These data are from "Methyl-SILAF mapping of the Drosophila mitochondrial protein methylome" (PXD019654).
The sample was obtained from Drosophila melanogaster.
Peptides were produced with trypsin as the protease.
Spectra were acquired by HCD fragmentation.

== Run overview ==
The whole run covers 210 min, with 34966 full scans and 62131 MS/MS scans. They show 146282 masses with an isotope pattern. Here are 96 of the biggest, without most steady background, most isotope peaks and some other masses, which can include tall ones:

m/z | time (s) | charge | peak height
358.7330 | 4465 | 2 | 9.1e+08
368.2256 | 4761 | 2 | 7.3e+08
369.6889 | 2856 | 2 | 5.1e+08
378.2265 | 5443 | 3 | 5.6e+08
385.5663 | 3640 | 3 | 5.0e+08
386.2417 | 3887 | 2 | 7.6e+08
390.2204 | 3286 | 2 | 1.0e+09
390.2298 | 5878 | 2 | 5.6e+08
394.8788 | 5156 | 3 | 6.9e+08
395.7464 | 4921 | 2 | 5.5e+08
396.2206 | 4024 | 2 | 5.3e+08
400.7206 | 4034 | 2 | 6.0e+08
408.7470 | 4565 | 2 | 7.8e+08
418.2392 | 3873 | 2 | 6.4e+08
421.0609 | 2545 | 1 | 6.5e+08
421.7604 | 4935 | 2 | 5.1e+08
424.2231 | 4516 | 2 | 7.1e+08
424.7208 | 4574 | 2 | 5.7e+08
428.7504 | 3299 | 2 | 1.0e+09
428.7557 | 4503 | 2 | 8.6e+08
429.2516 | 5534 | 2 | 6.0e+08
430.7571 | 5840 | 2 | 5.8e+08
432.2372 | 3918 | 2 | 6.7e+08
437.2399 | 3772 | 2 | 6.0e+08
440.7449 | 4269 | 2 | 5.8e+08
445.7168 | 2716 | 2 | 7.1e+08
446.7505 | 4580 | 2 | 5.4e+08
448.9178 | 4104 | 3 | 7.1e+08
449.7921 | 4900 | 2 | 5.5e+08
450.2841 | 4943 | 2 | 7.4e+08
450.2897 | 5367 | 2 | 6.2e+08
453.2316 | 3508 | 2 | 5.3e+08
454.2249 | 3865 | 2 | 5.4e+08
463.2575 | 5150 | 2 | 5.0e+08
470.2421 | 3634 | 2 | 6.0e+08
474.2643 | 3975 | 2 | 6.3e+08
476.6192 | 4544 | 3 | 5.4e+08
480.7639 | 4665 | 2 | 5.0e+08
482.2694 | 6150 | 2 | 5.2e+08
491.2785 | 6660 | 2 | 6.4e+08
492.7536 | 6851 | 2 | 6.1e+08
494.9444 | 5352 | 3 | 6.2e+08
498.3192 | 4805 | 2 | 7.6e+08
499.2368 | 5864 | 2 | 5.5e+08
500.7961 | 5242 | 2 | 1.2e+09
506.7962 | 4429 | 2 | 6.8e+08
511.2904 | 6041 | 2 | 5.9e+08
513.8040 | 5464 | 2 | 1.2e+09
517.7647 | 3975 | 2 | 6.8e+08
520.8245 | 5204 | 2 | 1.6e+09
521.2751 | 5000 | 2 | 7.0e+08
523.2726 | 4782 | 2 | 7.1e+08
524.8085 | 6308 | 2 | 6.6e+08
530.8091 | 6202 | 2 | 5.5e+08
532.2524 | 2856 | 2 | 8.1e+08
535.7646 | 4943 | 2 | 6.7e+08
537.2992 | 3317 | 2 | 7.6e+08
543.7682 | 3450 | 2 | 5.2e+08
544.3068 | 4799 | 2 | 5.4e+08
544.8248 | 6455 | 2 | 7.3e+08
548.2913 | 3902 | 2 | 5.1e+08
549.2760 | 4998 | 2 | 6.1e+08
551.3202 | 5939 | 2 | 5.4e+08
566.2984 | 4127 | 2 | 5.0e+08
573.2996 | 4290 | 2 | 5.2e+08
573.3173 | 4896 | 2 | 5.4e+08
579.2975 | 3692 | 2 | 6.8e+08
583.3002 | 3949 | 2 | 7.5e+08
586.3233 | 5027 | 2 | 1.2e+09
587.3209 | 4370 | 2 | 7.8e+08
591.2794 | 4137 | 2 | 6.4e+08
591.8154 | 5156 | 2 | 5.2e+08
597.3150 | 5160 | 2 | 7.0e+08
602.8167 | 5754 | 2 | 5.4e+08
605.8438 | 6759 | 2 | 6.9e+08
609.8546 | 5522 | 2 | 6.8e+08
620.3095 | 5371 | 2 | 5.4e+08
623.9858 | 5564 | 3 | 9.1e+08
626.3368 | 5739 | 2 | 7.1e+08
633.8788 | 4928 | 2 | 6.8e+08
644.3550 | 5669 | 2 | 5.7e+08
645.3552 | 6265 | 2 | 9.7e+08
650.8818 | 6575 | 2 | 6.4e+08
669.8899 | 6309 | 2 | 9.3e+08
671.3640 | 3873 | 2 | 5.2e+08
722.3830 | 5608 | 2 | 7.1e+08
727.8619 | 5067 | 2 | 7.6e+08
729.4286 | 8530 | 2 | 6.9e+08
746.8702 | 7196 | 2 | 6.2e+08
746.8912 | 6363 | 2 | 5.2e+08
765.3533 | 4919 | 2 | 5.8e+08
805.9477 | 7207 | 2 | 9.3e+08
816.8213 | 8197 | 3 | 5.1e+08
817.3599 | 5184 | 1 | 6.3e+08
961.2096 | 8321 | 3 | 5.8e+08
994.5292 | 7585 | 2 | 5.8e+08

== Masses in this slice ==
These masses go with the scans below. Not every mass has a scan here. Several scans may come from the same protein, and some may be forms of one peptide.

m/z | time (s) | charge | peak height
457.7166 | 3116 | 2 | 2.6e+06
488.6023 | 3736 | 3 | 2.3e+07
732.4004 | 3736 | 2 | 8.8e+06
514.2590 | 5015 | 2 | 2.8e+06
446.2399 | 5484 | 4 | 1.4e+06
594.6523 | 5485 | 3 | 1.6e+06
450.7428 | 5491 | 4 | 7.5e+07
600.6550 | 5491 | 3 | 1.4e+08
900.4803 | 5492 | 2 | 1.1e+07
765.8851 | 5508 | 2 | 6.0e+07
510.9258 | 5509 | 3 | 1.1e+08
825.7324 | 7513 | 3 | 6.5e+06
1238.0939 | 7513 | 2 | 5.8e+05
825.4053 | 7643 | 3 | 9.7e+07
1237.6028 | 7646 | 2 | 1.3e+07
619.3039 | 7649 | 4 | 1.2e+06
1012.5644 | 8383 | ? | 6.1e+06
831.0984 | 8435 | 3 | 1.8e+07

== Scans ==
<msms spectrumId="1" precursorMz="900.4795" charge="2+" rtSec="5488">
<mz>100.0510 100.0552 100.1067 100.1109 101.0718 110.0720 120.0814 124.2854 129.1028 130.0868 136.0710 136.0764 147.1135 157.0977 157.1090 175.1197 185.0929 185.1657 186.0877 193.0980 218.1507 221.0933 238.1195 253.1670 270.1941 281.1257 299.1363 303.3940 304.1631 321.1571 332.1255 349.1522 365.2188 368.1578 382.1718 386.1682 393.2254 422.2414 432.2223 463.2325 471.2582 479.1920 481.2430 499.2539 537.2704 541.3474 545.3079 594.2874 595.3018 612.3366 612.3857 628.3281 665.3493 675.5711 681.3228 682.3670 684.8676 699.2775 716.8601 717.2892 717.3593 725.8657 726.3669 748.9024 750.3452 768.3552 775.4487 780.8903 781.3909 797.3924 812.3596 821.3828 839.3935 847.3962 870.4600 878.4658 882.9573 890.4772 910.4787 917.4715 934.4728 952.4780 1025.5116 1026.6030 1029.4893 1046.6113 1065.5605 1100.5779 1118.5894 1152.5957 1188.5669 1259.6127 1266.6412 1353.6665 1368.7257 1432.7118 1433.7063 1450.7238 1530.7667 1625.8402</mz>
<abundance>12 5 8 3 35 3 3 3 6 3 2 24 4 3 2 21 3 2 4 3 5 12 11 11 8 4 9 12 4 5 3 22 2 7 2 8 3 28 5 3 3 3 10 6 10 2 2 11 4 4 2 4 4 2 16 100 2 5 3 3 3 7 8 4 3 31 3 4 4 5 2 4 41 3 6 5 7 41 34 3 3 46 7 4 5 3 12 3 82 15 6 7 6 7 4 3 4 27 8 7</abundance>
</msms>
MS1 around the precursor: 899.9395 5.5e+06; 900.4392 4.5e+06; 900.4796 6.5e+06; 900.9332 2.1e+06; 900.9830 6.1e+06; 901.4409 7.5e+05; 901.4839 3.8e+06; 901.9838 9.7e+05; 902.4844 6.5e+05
What each peak is:
* 682.3670 = y(5)
* 1118.5894 = b(10)
* 890.4772 = b(8)
* 101.0718 = immonium Q
* 910.4787 = y(7)
* 136.0764 = immonium Y
* 175.1197 = y(1)
* 253.1670 = b(2)-17
* 1530.7667 = y(13)
* 270.1941 = b(2)
* 1025.5116 = y(8)
* 1259.6127 = y(10)
* 1625.8402 = b(14)
* 1188.5669 = y(9)
* 797.3924 = y(6)
* 432.2223 = y(3)
* 1368.7257 = b(12)
* 628.3281 = b(11)^2+
* 748.9024 = b(13)^2+
* 304.1631 = y(2)
* 110.0720 = immonium H
* 775.4487 = b(7)
* 1100.5779 = b(10)-18
* 545.3079 = y(4)
* 612.3857 = b(6)
* 157.1090 = y(1)-18
* 541.3474 = b(5)
* 684.8676 = b(12)^2+
Best candidate: LRGTIAYDIDHIQER
Confidence: 99%

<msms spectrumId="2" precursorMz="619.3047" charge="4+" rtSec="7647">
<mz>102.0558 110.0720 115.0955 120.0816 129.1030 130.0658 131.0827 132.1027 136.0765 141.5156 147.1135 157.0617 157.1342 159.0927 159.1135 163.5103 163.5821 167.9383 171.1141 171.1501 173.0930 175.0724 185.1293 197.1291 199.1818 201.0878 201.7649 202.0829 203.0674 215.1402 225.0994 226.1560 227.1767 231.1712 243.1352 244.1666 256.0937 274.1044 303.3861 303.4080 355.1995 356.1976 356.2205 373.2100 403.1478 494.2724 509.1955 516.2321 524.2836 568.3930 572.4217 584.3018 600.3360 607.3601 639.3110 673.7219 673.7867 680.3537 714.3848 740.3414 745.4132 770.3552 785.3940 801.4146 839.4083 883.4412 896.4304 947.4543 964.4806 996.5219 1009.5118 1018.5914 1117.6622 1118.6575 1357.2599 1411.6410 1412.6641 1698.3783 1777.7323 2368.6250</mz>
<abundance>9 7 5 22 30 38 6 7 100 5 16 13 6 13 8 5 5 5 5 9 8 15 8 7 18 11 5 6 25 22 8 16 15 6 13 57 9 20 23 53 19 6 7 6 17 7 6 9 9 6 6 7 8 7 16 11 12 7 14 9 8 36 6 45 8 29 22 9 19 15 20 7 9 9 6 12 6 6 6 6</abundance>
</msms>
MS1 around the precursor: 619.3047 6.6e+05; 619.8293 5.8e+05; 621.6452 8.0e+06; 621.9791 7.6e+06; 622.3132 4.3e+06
What each peak is:
* 136.0765 = immonium Y
* 244.1666 = y(2)
* 801.4146 = y(7)
* 129.1030 = y(1)-18
* 203.0674 = b(2)
* 274.1044 = b(3)
* 964.4806 = y(8)
* 355.1995 = y(3)-18
* 403.1478 = b(4)
* 226.1560 = y(2)-18
* 147.1135 = y(1)
* 175.0724 = a(2)
* 714.3848 = y(6)
* 159.0927 = immonium W
* 947.4543 = y(8)-17
* 516.2321 = b(5)
* 102.0558 = immonium E
* 256.0937 = b(3)-18
* 600.3360 = y(5)
* 110.0720 = immonium H
* 373.2100 = y(3)
Best candidate: SDAELGVSHLWTDVYSNNLEPK
Confidence: 99%

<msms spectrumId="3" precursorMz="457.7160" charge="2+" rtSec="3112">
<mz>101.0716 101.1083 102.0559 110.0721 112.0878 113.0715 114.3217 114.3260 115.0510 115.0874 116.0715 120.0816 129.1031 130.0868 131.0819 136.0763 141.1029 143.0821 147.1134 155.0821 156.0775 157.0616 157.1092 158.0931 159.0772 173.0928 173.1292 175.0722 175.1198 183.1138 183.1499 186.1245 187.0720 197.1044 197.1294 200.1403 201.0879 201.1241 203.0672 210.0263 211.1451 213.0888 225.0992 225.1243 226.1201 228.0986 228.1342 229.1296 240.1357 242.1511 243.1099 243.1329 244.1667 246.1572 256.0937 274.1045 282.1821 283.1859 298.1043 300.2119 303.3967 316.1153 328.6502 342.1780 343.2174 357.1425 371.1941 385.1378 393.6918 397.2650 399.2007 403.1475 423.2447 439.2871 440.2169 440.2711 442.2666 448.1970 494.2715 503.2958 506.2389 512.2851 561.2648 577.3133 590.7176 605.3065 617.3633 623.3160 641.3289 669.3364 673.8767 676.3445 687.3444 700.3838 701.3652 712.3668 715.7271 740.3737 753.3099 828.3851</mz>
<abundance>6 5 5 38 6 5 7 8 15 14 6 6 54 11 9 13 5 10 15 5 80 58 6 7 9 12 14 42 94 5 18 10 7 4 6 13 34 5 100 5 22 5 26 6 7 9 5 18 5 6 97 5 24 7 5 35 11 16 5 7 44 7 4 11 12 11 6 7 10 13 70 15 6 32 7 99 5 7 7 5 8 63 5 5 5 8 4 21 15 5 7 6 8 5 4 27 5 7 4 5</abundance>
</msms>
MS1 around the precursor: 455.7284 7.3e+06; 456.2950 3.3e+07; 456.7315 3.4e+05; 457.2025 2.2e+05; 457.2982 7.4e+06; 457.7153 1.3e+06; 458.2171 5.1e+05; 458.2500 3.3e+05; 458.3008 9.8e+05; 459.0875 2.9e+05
Against scan 2, this peptide measures about 1559.77 Da lighter. Recurring here: that scan's b(2), b(3) and b(4).
What each peak is:
* 203.0672 = b(2)
* 243.1099 = y(2)
* 156.0775 = y(1)
* 399.2007 = y(4)
* 512.2851 = y(5)
* 175.0722 = a(2)
* 110.0721 = immonium H
* 274.1045 = b(3)
* 712.3668 = y(7)
* 225.0992 = y(2)-18
* 623.3160 = y(6)-18
* 403.1475 = b(4)
* 641.3289 = y(6)
* 342.1780 = y(3)
* 494.2715 = y(5)-18
* 316.1153 = int DAE
* 385.1378 = b(4)-18
* 371.1941 = int AELG
* 102.0559 = immonium E
* 298.1043 = int DAE-18
* 256.0937 = b(3)-18
Best candidate: SDAELGVSH
Confidence: 99%

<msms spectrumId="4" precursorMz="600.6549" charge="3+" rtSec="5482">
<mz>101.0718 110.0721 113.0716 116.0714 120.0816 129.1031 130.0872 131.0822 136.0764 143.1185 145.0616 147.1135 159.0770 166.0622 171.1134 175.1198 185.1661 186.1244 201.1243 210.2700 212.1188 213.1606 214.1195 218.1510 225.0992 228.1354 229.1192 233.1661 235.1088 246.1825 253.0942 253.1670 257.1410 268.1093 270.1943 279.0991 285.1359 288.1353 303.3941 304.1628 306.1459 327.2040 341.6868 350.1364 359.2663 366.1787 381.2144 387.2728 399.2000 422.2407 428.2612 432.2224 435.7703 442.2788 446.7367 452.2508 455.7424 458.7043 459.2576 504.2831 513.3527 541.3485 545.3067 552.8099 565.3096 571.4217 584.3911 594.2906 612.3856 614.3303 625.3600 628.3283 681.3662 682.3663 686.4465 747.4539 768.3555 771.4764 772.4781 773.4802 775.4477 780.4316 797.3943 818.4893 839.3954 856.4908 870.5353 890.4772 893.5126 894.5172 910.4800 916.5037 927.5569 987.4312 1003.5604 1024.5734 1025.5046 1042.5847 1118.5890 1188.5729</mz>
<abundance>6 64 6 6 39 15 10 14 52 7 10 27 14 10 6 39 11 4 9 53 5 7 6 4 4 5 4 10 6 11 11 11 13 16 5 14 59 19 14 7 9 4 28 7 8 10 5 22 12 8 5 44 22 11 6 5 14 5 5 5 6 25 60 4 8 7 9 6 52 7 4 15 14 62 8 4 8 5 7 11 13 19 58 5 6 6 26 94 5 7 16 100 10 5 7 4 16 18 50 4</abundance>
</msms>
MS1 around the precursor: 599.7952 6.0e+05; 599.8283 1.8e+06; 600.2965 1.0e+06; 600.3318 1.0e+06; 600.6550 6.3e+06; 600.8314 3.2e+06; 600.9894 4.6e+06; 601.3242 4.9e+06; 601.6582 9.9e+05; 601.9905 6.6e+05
The same neutral mass as scan 1, in a different charge state and at about the same time. The peaks in common include scan 1's y(2), y(3), y(4), y(5), y(6), y(7), y(8) and y(9).
What each peak is:
* 890.4772 = b(8)
* 110.0721 = immonium H
* 682.3663 = y(5)
* 545.3067 = y(4)
* 797.3943 = y(6)
* 612.3856 = b(6)
* 136.0764 = immonium Y
* 1118.5890 = b(10)
* 432.2224 = y(3)
* 175.1198 = y(1)
* 341.6868 = y(5)^2+
* 541.3485 = b(5)
* 910.4800 = y(7)
* 1025.5046 = y(8)
* 628.3283 = b(11)^2+
* 279.0991 = int YD
* 455.7424 = y(7)^2+
* 775.4477 = b(7)
* 399.2000 = y(6)^2+
* 253.1670 = b(2)-17
* 253.0942 = int DH
* 366.1787 = int IDH
* 584.3911 = a(6)
* 201.1243 = int DI-28
* 304.1628 = y(2)
* 350.1364 = int AYD
* 1003.5604 = b(9)
* 101.0718 = immonium Q
* 235.1088 = int AY
* 446.7367 = y(7)-18^2+
* 513.3527 = a(5)
* 428.2612 = b(4)
* 270.1943 = b(2)
* 1188.5729 = y(9)
* 225.0992 = int DH-28
* 747.4539 = a(7)
* 229.1192 = int DI
Best candidate: LRGTIAYDIDHIQER
Confidence: 99%
Probably mixed in: GTFLVTQAYAK/2 at m/z 599.83, with y(1) 147.1135, b(2) 159.0770, y(2) 218.1510, b(3) 306.1459, y(3) 381.2144, y(4) 452.2508, y(7) 780.4316, y(8) 893.5126

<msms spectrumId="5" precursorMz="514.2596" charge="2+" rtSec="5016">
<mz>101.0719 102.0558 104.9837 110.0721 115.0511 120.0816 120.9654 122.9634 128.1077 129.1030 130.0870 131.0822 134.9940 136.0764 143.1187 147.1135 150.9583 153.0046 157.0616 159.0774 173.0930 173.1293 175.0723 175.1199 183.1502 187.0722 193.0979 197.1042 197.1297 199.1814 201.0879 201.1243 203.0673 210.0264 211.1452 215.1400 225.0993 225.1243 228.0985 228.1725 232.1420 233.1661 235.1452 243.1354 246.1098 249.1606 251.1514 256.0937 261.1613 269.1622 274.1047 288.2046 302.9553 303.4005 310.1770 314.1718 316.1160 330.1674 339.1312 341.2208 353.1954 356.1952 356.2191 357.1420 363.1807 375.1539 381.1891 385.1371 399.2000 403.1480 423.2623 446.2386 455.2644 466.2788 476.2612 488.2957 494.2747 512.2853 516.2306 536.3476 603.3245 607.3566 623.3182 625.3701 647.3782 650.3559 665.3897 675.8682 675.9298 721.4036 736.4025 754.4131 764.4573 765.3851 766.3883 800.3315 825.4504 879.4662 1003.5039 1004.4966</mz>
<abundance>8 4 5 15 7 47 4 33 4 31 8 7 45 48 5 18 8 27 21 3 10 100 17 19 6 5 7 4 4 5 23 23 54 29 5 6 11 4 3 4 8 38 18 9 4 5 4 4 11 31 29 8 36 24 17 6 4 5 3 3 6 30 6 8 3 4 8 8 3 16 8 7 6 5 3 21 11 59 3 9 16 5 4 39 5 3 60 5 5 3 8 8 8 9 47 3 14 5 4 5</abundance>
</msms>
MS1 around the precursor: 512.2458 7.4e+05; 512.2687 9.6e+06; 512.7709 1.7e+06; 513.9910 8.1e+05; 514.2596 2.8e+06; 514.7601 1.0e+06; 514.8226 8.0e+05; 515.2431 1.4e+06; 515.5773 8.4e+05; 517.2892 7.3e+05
Relative to scan 3, the neutral mass is about 113.09 Da heavier. Recurring here: that scan's b(2), b(3) and b(4). Moved by the same mass: scan 3's y(1) to 269.1622 (y(2) here), y(2) to 356.1952 (y(3) here), y(3) to 455.2644 (y(4) here), y(4) to 512.2853 (y(5) here), y(5) to 625.3701 (y(6) here).
What each peak is:
* 512.2853 = y(5)
* 203.0673 = b(2)
* 625.3701 = y(6)
* 269.1622 = y(2)
* 356.1952 = y(3)
* 274.1047 = b(3)
* 175.0723 = a(2)
* 403.1480 = b(4)
* 110.0721 = immonium H
* 825.4504 = y(8)
* 494.2747 = y(5)-18
* 754.4131 = y(7)
* 736.4025 = y(7)-18
* 385.1371 = b(4)-18
* 381.1891 = int GVSH
* 455.2644 = y(4)
* 314.1718 = int AEL
* 607.3566 = y(6)-18
* 251.1514 = y(2)-18
* 246.1098 = a(3)
* 102.0558 = immonium E
* 316.1160 = int DAE
* 256.0937 = b(3)-18
* 375.1539 = a(4)
* 516.2306 = b(5)
Best candidate: SDAELGVSHL
Confidence: 99%

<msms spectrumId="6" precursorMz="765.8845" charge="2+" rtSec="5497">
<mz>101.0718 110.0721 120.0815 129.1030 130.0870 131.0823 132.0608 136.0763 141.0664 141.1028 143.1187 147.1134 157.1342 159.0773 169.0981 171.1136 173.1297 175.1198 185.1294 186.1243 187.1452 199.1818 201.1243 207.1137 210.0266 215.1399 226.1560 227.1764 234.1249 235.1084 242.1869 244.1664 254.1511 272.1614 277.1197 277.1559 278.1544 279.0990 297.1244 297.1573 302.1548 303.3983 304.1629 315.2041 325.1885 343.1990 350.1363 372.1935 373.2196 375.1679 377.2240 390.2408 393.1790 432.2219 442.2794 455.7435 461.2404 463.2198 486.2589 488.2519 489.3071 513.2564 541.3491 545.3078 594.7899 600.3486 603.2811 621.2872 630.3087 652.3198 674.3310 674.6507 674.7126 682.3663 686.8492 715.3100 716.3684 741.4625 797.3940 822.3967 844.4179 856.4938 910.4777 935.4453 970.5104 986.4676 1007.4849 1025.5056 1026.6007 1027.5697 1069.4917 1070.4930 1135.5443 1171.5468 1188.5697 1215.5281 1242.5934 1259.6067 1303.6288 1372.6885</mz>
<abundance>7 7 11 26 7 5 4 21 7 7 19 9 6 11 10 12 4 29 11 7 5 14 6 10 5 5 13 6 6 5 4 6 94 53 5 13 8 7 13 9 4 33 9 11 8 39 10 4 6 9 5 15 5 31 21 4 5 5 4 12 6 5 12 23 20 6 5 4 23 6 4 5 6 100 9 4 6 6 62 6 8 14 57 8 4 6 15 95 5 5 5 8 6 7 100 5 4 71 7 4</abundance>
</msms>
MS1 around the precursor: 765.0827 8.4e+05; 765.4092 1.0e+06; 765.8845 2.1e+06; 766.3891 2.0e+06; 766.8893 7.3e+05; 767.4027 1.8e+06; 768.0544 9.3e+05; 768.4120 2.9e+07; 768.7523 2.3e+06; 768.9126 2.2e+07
Compared with scan 4, this peptide measures about 269.19 Da lighter. The peaks in common include that scan's y(3), y(4), y(5), y(6), y(7), y(7)^2+, y(8) and y(9). Shifted by that mass: scan 4's b(4) to 159.0773 (b(2) here), b(5) to 272.1614 (b(3) here), b(6) to 343.1990 (b(4) here), b(8) to 621.2872 (b(6) here).
What each peak is:
* 1188.5697 = y(9)
* 682.3663 = y(5)
* 1025.5056 = y(8)
* 254.1511 = b(3)-18
* 1259.6067 = y(10)
* 797.3940 = y(6)
* 910.4777 = y(7)
* 272.1614 = b(3)
* 343.1990 = b(4)
* 432.2219 = y(3)
* 175.1198 = y(1)
* 545.3078 = y(4)
* 630.3087 = y(10)^2+
* 136.0763 = immonium Y
* 594.7899 = y(9)^2+
* 488.2519 = b(5)-18
* 159.0773 = b(2)
* 315.2041 = a(4)
* 185.1294 = int IA
* 350.1363 = int AYD
* 207.1137 = int AY-28
* 686.8492 = y(11)^2+
* 304.1629 = y(2)
* 325.1885 = b(4)-18
* 101.0718 = immonium Q
* 1171.5468 = y(9)-17
* 141.0664 = b(2)-18
* 110.0721 = immonium H
* 279.0990 = int YD
* 244.1664 = a(3)
* 157.1342 = int IA-28
* 716.3684 = b(7)-18
* 986.4676 = b(9)
* 235.1084 = int AY
* 513.2564 = y(8)^2+
* 603.2811 = b(6)-18
* 187.1452 = int TI-28
* 131.0823 = a(2)
* 215.1399 = int TI
* 463.2198 = int IAYD
* 455.7435 = y(7)^2+
* 1372.6885 = y(11)
* 621.2872 = b(6)
Best candidate: GTIAYDIDHIQER
Confidence: 99%

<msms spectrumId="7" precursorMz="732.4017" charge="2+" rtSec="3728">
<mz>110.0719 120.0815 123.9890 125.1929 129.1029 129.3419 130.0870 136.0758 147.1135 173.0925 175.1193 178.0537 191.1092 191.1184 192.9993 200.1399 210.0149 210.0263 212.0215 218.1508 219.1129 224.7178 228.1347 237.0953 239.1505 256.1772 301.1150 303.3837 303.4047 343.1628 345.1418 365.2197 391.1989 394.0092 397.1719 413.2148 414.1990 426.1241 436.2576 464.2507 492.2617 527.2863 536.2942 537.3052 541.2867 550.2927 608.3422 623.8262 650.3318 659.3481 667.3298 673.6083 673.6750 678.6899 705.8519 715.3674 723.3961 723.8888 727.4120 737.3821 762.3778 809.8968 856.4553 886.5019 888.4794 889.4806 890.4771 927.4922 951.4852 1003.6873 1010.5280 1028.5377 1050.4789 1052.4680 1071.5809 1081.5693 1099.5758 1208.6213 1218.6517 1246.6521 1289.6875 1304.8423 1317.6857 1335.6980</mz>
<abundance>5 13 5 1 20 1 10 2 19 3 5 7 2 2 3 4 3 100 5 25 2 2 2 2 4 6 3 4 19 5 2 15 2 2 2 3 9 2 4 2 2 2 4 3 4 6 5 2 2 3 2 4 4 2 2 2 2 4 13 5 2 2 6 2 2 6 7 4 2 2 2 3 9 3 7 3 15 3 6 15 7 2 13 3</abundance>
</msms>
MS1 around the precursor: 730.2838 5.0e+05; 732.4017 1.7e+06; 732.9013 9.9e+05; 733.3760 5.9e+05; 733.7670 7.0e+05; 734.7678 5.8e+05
What each peak is:
* 218.1508 = y(2)
* 129.1029 = y(1)-18
* 147.1135 = y(1)
* 1099.5758 = b(10)
* 365.2197 = y(3)
* 1246.6521 = b(11)
* 1317.6857 = b(12)
* 120.0815 = immonium F
* 727.4120 = b(6)
* 130.0870 = y(1)-17
* 1071.5809 = a(10)
* 1289.6875 = a(12)
* 550.2927 = b(10)^2+
* 256.1772 = b(2)
* 1218.6517 = a(11)
* 856.4553 = b(7)
* 737.3821 = y(7)
* 608.3422 = y(6)
* 200.1399 = y(2)-18
* 927.4922 = b(8)
* 436.2576 = y(4)
* 723.8888 = precursor-17^2+
* 541.2867 = b(10)-18^2+
* 239.1505 = b(2)-17
* 1208.6213 = y(11)
* 1081.5693 = b(10)-18
* 1028.5377 = b(9)
* 537.3052 = y(5)
* 173.0925 = int AT
* 659.3481 = b(12)^2+
* 1010.5280 = b(9)-18
* 391.1989 = int ATAF
* 951.4852 = y(9)
* 723.3961 = precursor-18^2+
* 623.8262 = b(11)^2+
* 191.1184 = int AF-28
* 219.1129 = int AF
* 464.2507 = b(8)^2+
Best candidate: VRKEVDEATAFAK
Confidence: 99%

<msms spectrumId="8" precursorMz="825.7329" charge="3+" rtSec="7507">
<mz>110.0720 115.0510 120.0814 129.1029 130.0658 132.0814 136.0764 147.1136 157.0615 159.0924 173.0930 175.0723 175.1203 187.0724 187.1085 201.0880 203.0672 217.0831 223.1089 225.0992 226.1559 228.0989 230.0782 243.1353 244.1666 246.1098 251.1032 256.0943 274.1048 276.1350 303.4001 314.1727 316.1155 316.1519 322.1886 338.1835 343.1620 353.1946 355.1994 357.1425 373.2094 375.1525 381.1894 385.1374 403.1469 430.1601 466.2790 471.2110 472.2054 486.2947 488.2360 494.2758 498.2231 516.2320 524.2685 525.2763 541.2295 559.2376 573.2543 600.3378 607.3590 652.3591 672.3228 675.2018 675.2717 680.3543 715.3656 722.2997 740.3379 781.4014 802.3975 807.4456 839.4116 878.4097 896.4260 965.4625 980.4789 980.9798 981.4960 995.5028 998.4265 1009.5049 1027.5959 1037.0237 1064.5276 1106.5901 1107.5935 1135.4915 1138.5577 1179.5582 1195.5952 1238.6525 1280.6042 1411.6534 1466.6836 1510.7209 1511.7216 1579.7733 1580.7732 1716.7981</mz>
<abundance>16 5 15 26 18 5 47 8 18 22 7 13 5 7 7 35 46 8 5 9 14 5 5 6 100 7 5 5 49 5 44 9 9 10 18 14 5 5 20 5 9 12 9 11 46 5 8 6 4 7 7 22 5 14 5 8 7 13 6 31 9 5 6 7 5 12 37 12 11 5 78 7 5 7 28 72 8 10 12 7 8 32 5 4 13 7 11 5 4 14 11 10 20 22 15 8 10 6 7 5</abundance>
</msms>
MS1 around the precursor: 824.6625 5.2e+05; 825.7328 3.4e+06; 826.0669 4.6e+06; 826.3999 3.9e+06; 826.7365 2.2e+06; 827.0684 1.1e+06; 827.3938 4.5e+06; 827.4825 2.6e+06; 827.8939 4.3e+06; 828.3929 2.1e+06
Relative to scan 2, this peptide measures about 0.99 Da heavier. Shared peaks include that scan's b(2), b(3), b(4), b(5), y(1), y(2), y(3) and y(5). Shifted by that mass: scan 2's y(6) to 715.3656, y(7) to 802.3975, y(8) to 965.4625.
What each peak is:
* 244.1666 = y(2)
* 802.3975 = y(7)
* 965.4625 = y(8)
* 274.1048 = b(3)
* 136.0764 = immonium Y
* 403.1469 = b(4)
* 203.0672 = b(2)
* 715.3656 = y(6)
* 201.0880 = int AE
* 1009.5049 = b(10)
* 600.3378 = y(5)
* 129.1029 = y(1)-18
* 1411.6534 = b(13)
* 159.0924 = immonium W
* 355.1994 = y(3)-18
* 1280.6042 = y(11)
* 110.0720 = immonium H
* 1466.6836 = y(12)
* 1179.5582 = y(10)
* 226.1559 = y(2)-18
* 338.1835 = int SHL
* 516.2320 = b(5)
* 1064.5276 = y(9)
* 175.0723 = a(2)
* 375.1525 = a(4)
* 385.1374 = b(4)-18
* 316.1519 = int TDV
* 980.9798 = y(17)^2+ isotope
* 1511.7216 = b(14) isotope
* 225.0992 = int SH
* 373.2094 = y(3)
* 381.1894 = int GVSH
* 316.1155 = int DAE
* 314.1727 = int AEL
* 1510.7209 = b(14)
* 217.0831 = int TD
* 147.1136 = y(1)
* 980.4789 = y(17)^2+
* 488.2360 = a(5)
* 187.1085 = y(3)^2+
* 173.0930 = int AE-28
* 878.4097 = b(9)-18
* 1580.7732 = y(13) isotope
* 187.0724 = int DA
* 486.2947 = y(4)
* 246.1098 = a(3)
* 672.3228 = b(7)
* 243.1353 = int EL
* 573.2543 = b(6)
* 1579.7733 = y(13)
* 498.2231 = b(5)-18
* 223.1089 = int YS-28
* 343.1620 = int N(+0.98)NL
* 230.0782 = int N(+0.98)N
* 256.0943 = b(3)-18
* 251.1032 = int YS
* 1037.0237 = y(18)^2+
* 472.2054 = int N(+0.98)NLE
Best candidate: SDAELGVSHLWTDVYSN(+0.98)NLEPK
Confidence: 95%

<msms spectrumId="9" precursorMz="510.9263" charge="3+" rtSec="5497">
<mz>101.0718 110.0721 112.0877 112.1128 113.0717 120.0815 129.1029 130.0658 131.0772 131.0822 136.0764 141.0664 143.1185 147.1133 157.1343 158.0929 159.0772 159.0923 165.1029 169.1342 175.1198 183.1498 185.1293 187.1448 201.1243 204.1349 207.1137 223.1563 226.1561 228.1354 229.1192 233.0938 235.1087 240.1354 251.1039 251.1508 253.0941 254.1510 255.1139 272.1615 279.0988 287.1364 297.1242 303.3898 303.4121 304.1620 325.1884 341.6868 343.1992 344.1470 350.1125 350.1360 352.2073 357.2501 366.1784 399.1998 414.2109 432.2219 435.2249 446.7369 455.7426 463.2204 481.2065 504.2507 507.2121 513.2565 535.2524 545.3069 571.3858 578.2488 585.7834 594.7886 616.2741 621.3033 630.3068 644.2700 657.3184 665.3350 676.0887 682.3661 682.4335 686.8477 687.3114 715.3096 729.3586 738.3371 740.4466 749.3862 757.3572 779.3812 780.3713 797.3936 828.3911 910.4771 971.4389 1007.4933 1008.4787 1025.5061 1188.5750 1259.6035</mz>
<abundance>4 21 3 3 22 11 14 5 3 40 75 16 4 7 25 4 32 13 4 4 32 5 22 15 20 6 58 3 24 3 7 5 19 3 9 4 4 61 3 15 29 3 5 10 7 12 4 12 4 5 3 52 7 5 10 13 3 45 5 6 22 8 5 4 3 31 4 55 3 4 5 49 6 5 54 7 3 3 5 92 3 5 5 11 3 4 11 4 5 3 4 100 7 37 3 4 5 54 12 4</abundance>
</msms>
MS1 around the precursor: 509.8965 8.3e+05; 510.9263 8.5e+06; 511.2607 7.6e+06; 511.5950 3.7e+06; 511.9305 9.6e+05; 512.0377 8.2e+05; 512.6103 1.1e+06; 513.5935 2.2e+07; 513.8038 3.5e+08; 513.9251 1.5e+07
Same neutral mass as scan 6, in a different charge state and at about the same time. Shared peaks include that scan's y(7)^2+, y(8), y(8)^2+, y(9), y(9)^2+, y(10), y(10)^2+ and y(11)^2+.
What each peak is:
* 797.3936 = y(6)
* 682.3661 = y(5)
* 136.0764 = immonium Y
* 254.1510 = b(3)-18
* 207.1137 = int AY-28
* 545.3069 = y(4)
* 630.3068 = y(10)^2+
* 1025.5061 = y(8)
* 350.1360 = int AYD
* 594.7886 = y(9)^2+
* 432.2219 = y(3)
* 131.0822 = a(2)
* 910.4771 = y(7)
* 175.1198 = y(1)
* 159.0772 = b(2)
* 513.2565 = y(8)^2+
* 279.0988 = int YD
* 157.1343 = int IA-28
* 185.1293 = int IA
* 455.7426 = y(7)^2+
* 110.0721 = immonium H
* 201.1243 = int DI-28
* 235.1087 = int AY
* 141.0664 = b(2)-18
* 272.1615 = b(3)
* 399.1998 = y(6)^2+
* 1188.5750 = y(9)
* 341.6868 = y(5)^2+
* 304.1620 = y(2)
* 366.1784 = int IDH
* 251.1039 = int YD-28
* 463.2204 = int IAYD
* 229.1192 = int DI
* 446.7369 = y(7)-18^2+
* 344.1470 = int DID
* 686.8477 = y(11)^2+
* 1008.4787 = y(8)-17
* 585.7834 = y(9)-18^2+
* 621.3033 = y(10)-18^2+
* 481.2065 = int DIDH
* 253.0941 = int DH
* 1259.6035 = y(10)
* 1007.4933 = y(8)-18
* 780.3713 = y(6)-17
* 158.0929 = y(1)-17
* 343.1992 = b(4)
* 251.1508 = int HI
* 504.2507 = y(8)-18^2+
* 325.1884 = b(4)-18
* 101.0718 = immonium Q
* 287.1364 = y(2)-17
* 112.0877 = immonium R-17
* 507.2121 = int YDID
* 414.2109 = y(3)-18
* 223.1563 = int HI-28
* 665.3350 = y(5)-17
* 779.3812 = y(6)-18
Best candidate: GTIAYDIDHIQER
Confidence: 99%

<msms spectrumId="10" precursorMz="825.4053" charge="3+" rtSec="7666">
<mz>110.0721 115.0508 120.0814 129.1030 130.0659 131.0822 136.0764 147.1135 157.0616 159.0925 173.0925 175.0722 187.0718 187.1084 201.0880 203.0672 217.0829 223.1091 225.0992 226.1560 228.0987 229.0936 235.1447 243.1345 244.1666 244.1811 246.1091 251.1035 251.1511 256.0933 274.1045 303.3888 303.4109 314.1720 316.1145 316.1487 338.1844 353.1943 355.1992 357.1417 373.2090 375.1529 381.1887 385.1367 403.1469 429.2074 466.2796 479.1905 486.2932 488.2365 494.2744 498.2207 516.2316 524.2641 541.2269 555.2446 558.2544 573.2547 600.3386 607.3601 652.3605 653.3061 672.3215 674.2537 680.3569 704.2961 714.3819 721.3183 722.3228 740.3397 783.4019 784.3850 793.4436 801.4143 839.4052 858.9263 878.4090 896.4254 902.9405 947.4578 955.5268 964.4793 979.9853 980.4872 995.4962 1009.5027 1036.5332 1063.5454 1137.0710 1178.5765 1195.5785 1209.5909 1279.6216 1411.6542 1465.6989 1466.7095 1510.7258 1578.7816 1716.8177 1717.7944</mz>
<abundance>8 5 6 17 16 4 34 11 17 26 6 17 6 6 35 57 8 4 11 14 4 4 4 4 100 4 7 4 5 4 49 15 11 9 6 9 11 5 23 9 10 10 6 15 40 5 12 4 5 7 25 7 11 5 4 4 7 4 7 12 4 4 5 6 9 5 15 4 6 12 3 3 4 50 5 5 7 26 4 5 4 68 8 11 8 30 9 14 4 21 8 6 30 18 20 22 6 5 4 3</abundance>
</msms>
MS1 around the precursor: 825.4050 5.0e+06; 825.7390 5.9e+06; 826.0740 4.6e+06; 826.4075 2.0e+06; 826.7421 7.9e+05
The same neutral mass as scan 2, in a different charge state and at about the same time. Recurring here: scan 2's b(5), y(1), y(2), y(3), y(5), y(6), y(7) and y(8).
What each peak is:
* 244.1666 = y(2)
* 964.4793 = y(8)
* 203.0672 = b(2)
* 801.4143 = y(7)
* 274.1045 = b(3)
* 403.1469 = b(4)
* 201.0880 = int AE
* 136.0764 = immonium Y
* 1009.5027 = b(10)
* 1279.6216 = y(11)
* 159.0925 = immonium W
* 355.1992 = y(3)-18
* 1466.7095 = y(12) isotope
* 1178.5765 = y(10)
* 1465.6989 = y(12)
* 1411.6542 = b(13)
* 129.1030 = y(1)-18
* 175.0722 = a(2)
* 714.3819 = y(6)
* 385.1367 = b(4)-18
* 1063.5454 = y(9)
* 226.1560 = y(2)-18
* 225.0992 = int SH
* 516.2316 = b(5)
* 980.4872 = y(17)^2+ isotope
* 147.1135 = y(1)
* 338.1844 = int SHL
* 375.1529 = a(4)
* 373.2090 = y(3)
* 1036.5332 = y(18)^2+
* 314.1720 = int AEL
* 110.0721 = immonium H
* 979.9853 = y(17)^2+
* 1195.5785 = b(11)
* 217.0829 = int TD
* 498.2207 = b(5)-18
* 488.2365 = a(5)
* 246.1091 = a(3)
* 600.3386 = y(5)
* 878.4090 = b(9)-18
* 187.0718 = int DA
* 381.1887 = int GVSH
* 1510.7258 = b(14)
* 187.1084 = y(3)^2+
* 316.1145 = int DAE
* 173.0925 = int AE-28
* 672.3215 = b(7)
* 524.2641 = int SHLW
* 1578.7816 = y(13)
* 486.2932 = y(4)
* 251.1511 = int HL
* 947.4578 = y(8)-17
* 243.1345 = int EL
* 555.2446 = b(6)-18
* 251.1035 = int YS
* 256.0933 = b(3)-18
* 479.1905 = int YSNN
* 229.0936 = int NN
* 223.1091 = int YS-28
* 573.2547 = b(6)
* 783.4019 = y(7)-18
* 784.3850 = y(7)-17
Best candidate: SDAELGVSHLWTDVYSNNLEPK
Confidence: 99%

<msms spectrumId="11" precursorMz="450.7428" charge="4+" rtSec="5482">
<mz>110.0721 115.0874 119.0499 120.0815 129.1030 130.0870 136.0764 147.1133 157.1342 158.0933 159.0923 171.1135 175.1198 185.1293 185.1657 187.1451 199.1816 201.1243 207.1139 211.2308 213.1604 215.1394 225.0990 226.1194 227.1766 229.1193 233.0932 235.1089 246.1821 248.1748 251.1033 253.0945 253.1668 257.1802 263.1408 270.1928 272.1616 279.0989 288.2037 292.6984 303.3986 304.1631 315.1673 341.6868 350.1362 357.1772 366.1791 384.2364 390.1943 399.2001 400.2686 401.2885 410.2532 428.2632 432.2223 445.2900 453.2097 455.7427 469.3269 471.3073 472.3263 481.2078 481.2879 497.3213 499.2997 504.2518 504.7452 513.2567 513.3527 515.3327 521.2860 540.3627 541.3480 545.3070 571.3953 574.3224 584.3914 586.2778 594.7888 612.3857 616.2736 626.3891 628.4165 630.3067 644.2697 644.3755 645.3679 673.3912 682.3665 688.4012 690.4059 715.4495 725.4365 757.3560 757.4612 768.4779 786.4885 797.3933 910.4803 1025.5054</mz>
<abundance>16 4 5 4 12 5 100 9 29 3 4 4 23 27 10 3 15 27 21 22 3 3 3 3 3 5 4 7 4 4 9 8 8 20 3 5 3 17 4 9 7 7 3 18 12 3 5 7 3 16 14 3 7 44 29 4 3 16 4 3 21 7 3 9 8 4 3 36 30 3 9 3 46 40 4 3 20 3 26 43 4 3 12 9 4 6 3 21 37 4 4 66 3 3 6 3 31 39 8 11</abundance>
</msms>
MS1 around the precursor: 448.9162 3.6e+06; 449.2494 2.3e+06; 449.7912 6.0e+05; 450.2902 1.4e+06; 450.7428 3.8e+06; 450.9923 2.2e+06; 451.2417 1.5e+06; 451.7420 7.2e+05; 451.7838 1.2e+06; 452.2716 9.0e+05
Same neutral mass as scan 4, in a different charge state and at about the same time. Recurring here: scan 4's y(4), y(5), y(5)^2+, y(6), y(6)^2+, y(7), y(7)^2+ and y(8).
What each peak is:
* 136.0764 = immonium Y
* 541.3480 = b(5)
* 428.2632 = b(4)
* 612.3857 = b(6)
* 545.3070 = y(4)
* 797.3933 = y(6)
* 682.3665 = y(5)
* 513.2567 = y(8)^2+
* 513.3527 = a(5)
* 432.2223 = y(3)
* 201.1243 = int DI-28
* 594.7888 = y(9)^2+
* 175.1198 = y(1)
* 207.1139 = int AY-28
* 584.3914 = a(6)
* 341.6868 = y(5)^2+
* 279.0989 = int YD
* 399.2001 = y(6)^2+
* 110.0721 = immonium H
* 455.7427 = y(7)^2+
* 400.2686 = a(4)
* 350.1362 = int AYD
* 1025.5054 = y(8)
* 251.1033 = int YD-28
* 630.3067 = y(10)^2+
* 253.1668 = b(2)-17
* 253.0945 = int DH
* 910.4803 = y(7)
* 410.2532 = b(4)-18
* 304.1631 = y(2)
* 235.1089 = int AY
* 481.2078 = int DIDH
* 229.1193 = int DI
* 366.1791 = int IDH
* 270.1928 = b(2)
* 504.2518 = y(8)-18^2+
* 225.0990 = int DH-28
* 187.1451 = int TI-28
* 390.1943 = y(6)-18^2+
* 158.0933 = y(1)-17
* 586.2778 = y(9)-17^2+
* 215.1394 = int TI
* 504.7452 = y(8)-17^2+
Best candidate: LRGTIAYDIDHIQER
Confidence: 99%
Probably mixed in: LASGVALLR/2 at m/z 450.29, with b(2) 185.1293, b(3) 272.1616, y(2) 288.2037, y(3) 401.2885, y(4) 472.3263, y(5) 571.3953, y(6) 628.4165, y(7) 715.4495, y(8) 786.4885

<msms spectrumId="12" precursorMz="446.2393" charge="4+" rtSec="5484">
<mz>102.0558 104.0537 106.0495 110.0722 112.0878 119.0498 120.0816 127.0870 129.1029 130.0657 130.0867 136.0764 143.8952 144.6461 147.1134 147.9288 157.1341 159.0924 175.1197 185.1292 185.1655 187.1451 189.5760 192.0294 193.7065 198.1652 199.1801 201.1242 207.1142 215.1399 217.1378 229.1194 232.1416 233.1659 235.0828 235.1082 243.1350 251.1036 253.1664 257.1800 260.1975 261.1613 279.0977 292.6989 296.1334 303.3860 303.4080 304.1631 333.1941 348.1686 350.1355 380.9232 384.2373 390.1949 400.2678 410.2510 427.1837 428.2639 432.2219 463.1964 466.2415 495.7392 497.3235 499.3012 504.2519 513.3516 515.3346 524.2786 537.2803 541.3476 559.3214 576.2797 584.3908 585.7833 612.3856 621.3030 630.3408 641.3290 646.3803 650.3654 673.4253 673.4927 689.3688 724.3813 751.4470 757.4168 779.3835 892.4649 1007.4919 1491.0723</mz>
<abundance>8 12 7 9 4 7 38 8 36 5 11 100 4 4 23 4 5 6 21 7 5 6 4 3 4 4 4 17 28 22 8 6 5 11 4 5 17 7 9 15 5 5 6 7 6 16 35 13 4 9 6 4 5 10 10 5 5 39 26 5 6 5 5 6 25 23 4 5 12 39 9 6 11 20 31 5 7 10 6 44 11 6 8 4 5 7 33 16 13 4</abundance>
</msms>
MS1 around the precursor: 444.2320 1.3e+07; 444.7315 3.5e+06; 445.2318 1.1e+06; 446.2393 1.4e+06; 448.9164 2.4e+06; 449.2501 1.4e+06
Against scan 11, this peptide measures about 18.01 Da lighter. Shared peaks include that scan's b(4), b(5), b(6), y(1), y(2) and y(3). Moved by the same mass, divided by the ion's charge: that scan's y(6) to 779.3835, y(6)^2+ to 390.1949, y(7) to 892.4649, y(8) to 1007.4919, y(8)^2+ to 504.2519.
What each peak is:
* 136.0764 = immonium Y
* 541.3476 = b(5)
* 428.2639 = b(4)
* 779.3835 = y(6)
* 612.3856 = b(6)
* 432.2219 = y(3)
* 504.2519 = y(8)^2+
* 513.3516 = a(5)
* 175.1197 = y(1)
* 585.7833 = y(9)^2+
* 892.4649 = y(7)
* 1007.4919 = y(8)
* 304.1631 = y(2)
* 584.3908 = a(6)
* 390.1949 = y(6)^2+
* 400.2678 = a(4)
* 110.0722 = immonium H
* 348.1686 = int ID(-18.01)H
* 253.1664 = b(2)-17
* 127.0870 = b(2)-17^2+
* 102.0558 = immonium E
* 350.1355 = int AYD
* 621.3030 = y(10)^2+
* 410.2510 = b(4)-18
* 463.1964 = int DID(-18.01)H
* 495.7392 = y(8)-17^2+
* 112.0878 = immonium R-17
Best candidate: LRGTIAYDID(-18.01)HIQER
Confidence: 85%

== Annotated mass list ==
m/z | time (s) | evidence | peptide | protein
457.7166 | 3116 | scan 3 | SDAELGVSH | Pdha1
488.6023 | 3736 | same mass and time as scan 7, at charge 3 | VRKEVDEATAFAK | Pdha1
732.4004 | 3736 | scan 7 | VRKEVDEATAFAK | Pdha1
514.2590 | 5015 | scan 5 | SDAELGVSHL | Pdha1
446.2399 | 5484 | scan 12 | LRGTIAYDID(-18.01)HIQER | Pdha1
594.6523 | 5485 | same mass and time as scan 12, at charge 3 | LRGTIAYDID(-18.01)HIQER | Pdha1
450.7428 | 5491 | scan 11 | LRGTIAYDIDHIQER | Pdha1
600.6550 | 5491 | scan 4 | LRGTIAYDIDHIQER | Pdha1
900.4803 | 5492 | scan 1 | LRGTIAYDIDHIQER | Pdha1
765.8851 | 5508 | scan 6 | GTIAYDIDHIQER | Pdha1
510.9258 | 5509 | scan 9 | GTIAYDIDHIQER | Pdha1
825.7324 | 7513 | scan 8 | SDAELGVSHLWTDVYSN(+0.98)NLEPK | Pdha1
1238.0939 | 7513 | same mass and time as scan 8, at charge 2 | SDAELGVSHLWTDVYSN(+0.98)NLEPK | Pdha1
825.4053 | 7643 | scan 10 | SDAELGVSHLWTDVYSNNLEPK | Pdha1
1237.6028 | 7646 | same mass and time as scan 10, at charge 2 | SDAELGVSHLWTDVYSNNLEPK | Pdha1
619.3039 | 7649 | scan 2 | SDAELGVSHLWTDVYSNNLEPK | Pdha1
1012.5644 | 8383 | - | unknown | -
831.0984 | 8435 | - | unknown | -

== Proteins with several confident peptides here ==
- Scans 1, 2, 3, 4, 5, 6, 7, 8, 9, 10, 11 and 12: 6 peptides of Pyruvate dehydrogenase E1 component subunit alpha (Pdha1, Q7KVX1). These scans cover residues 389-438 of its 443 residues.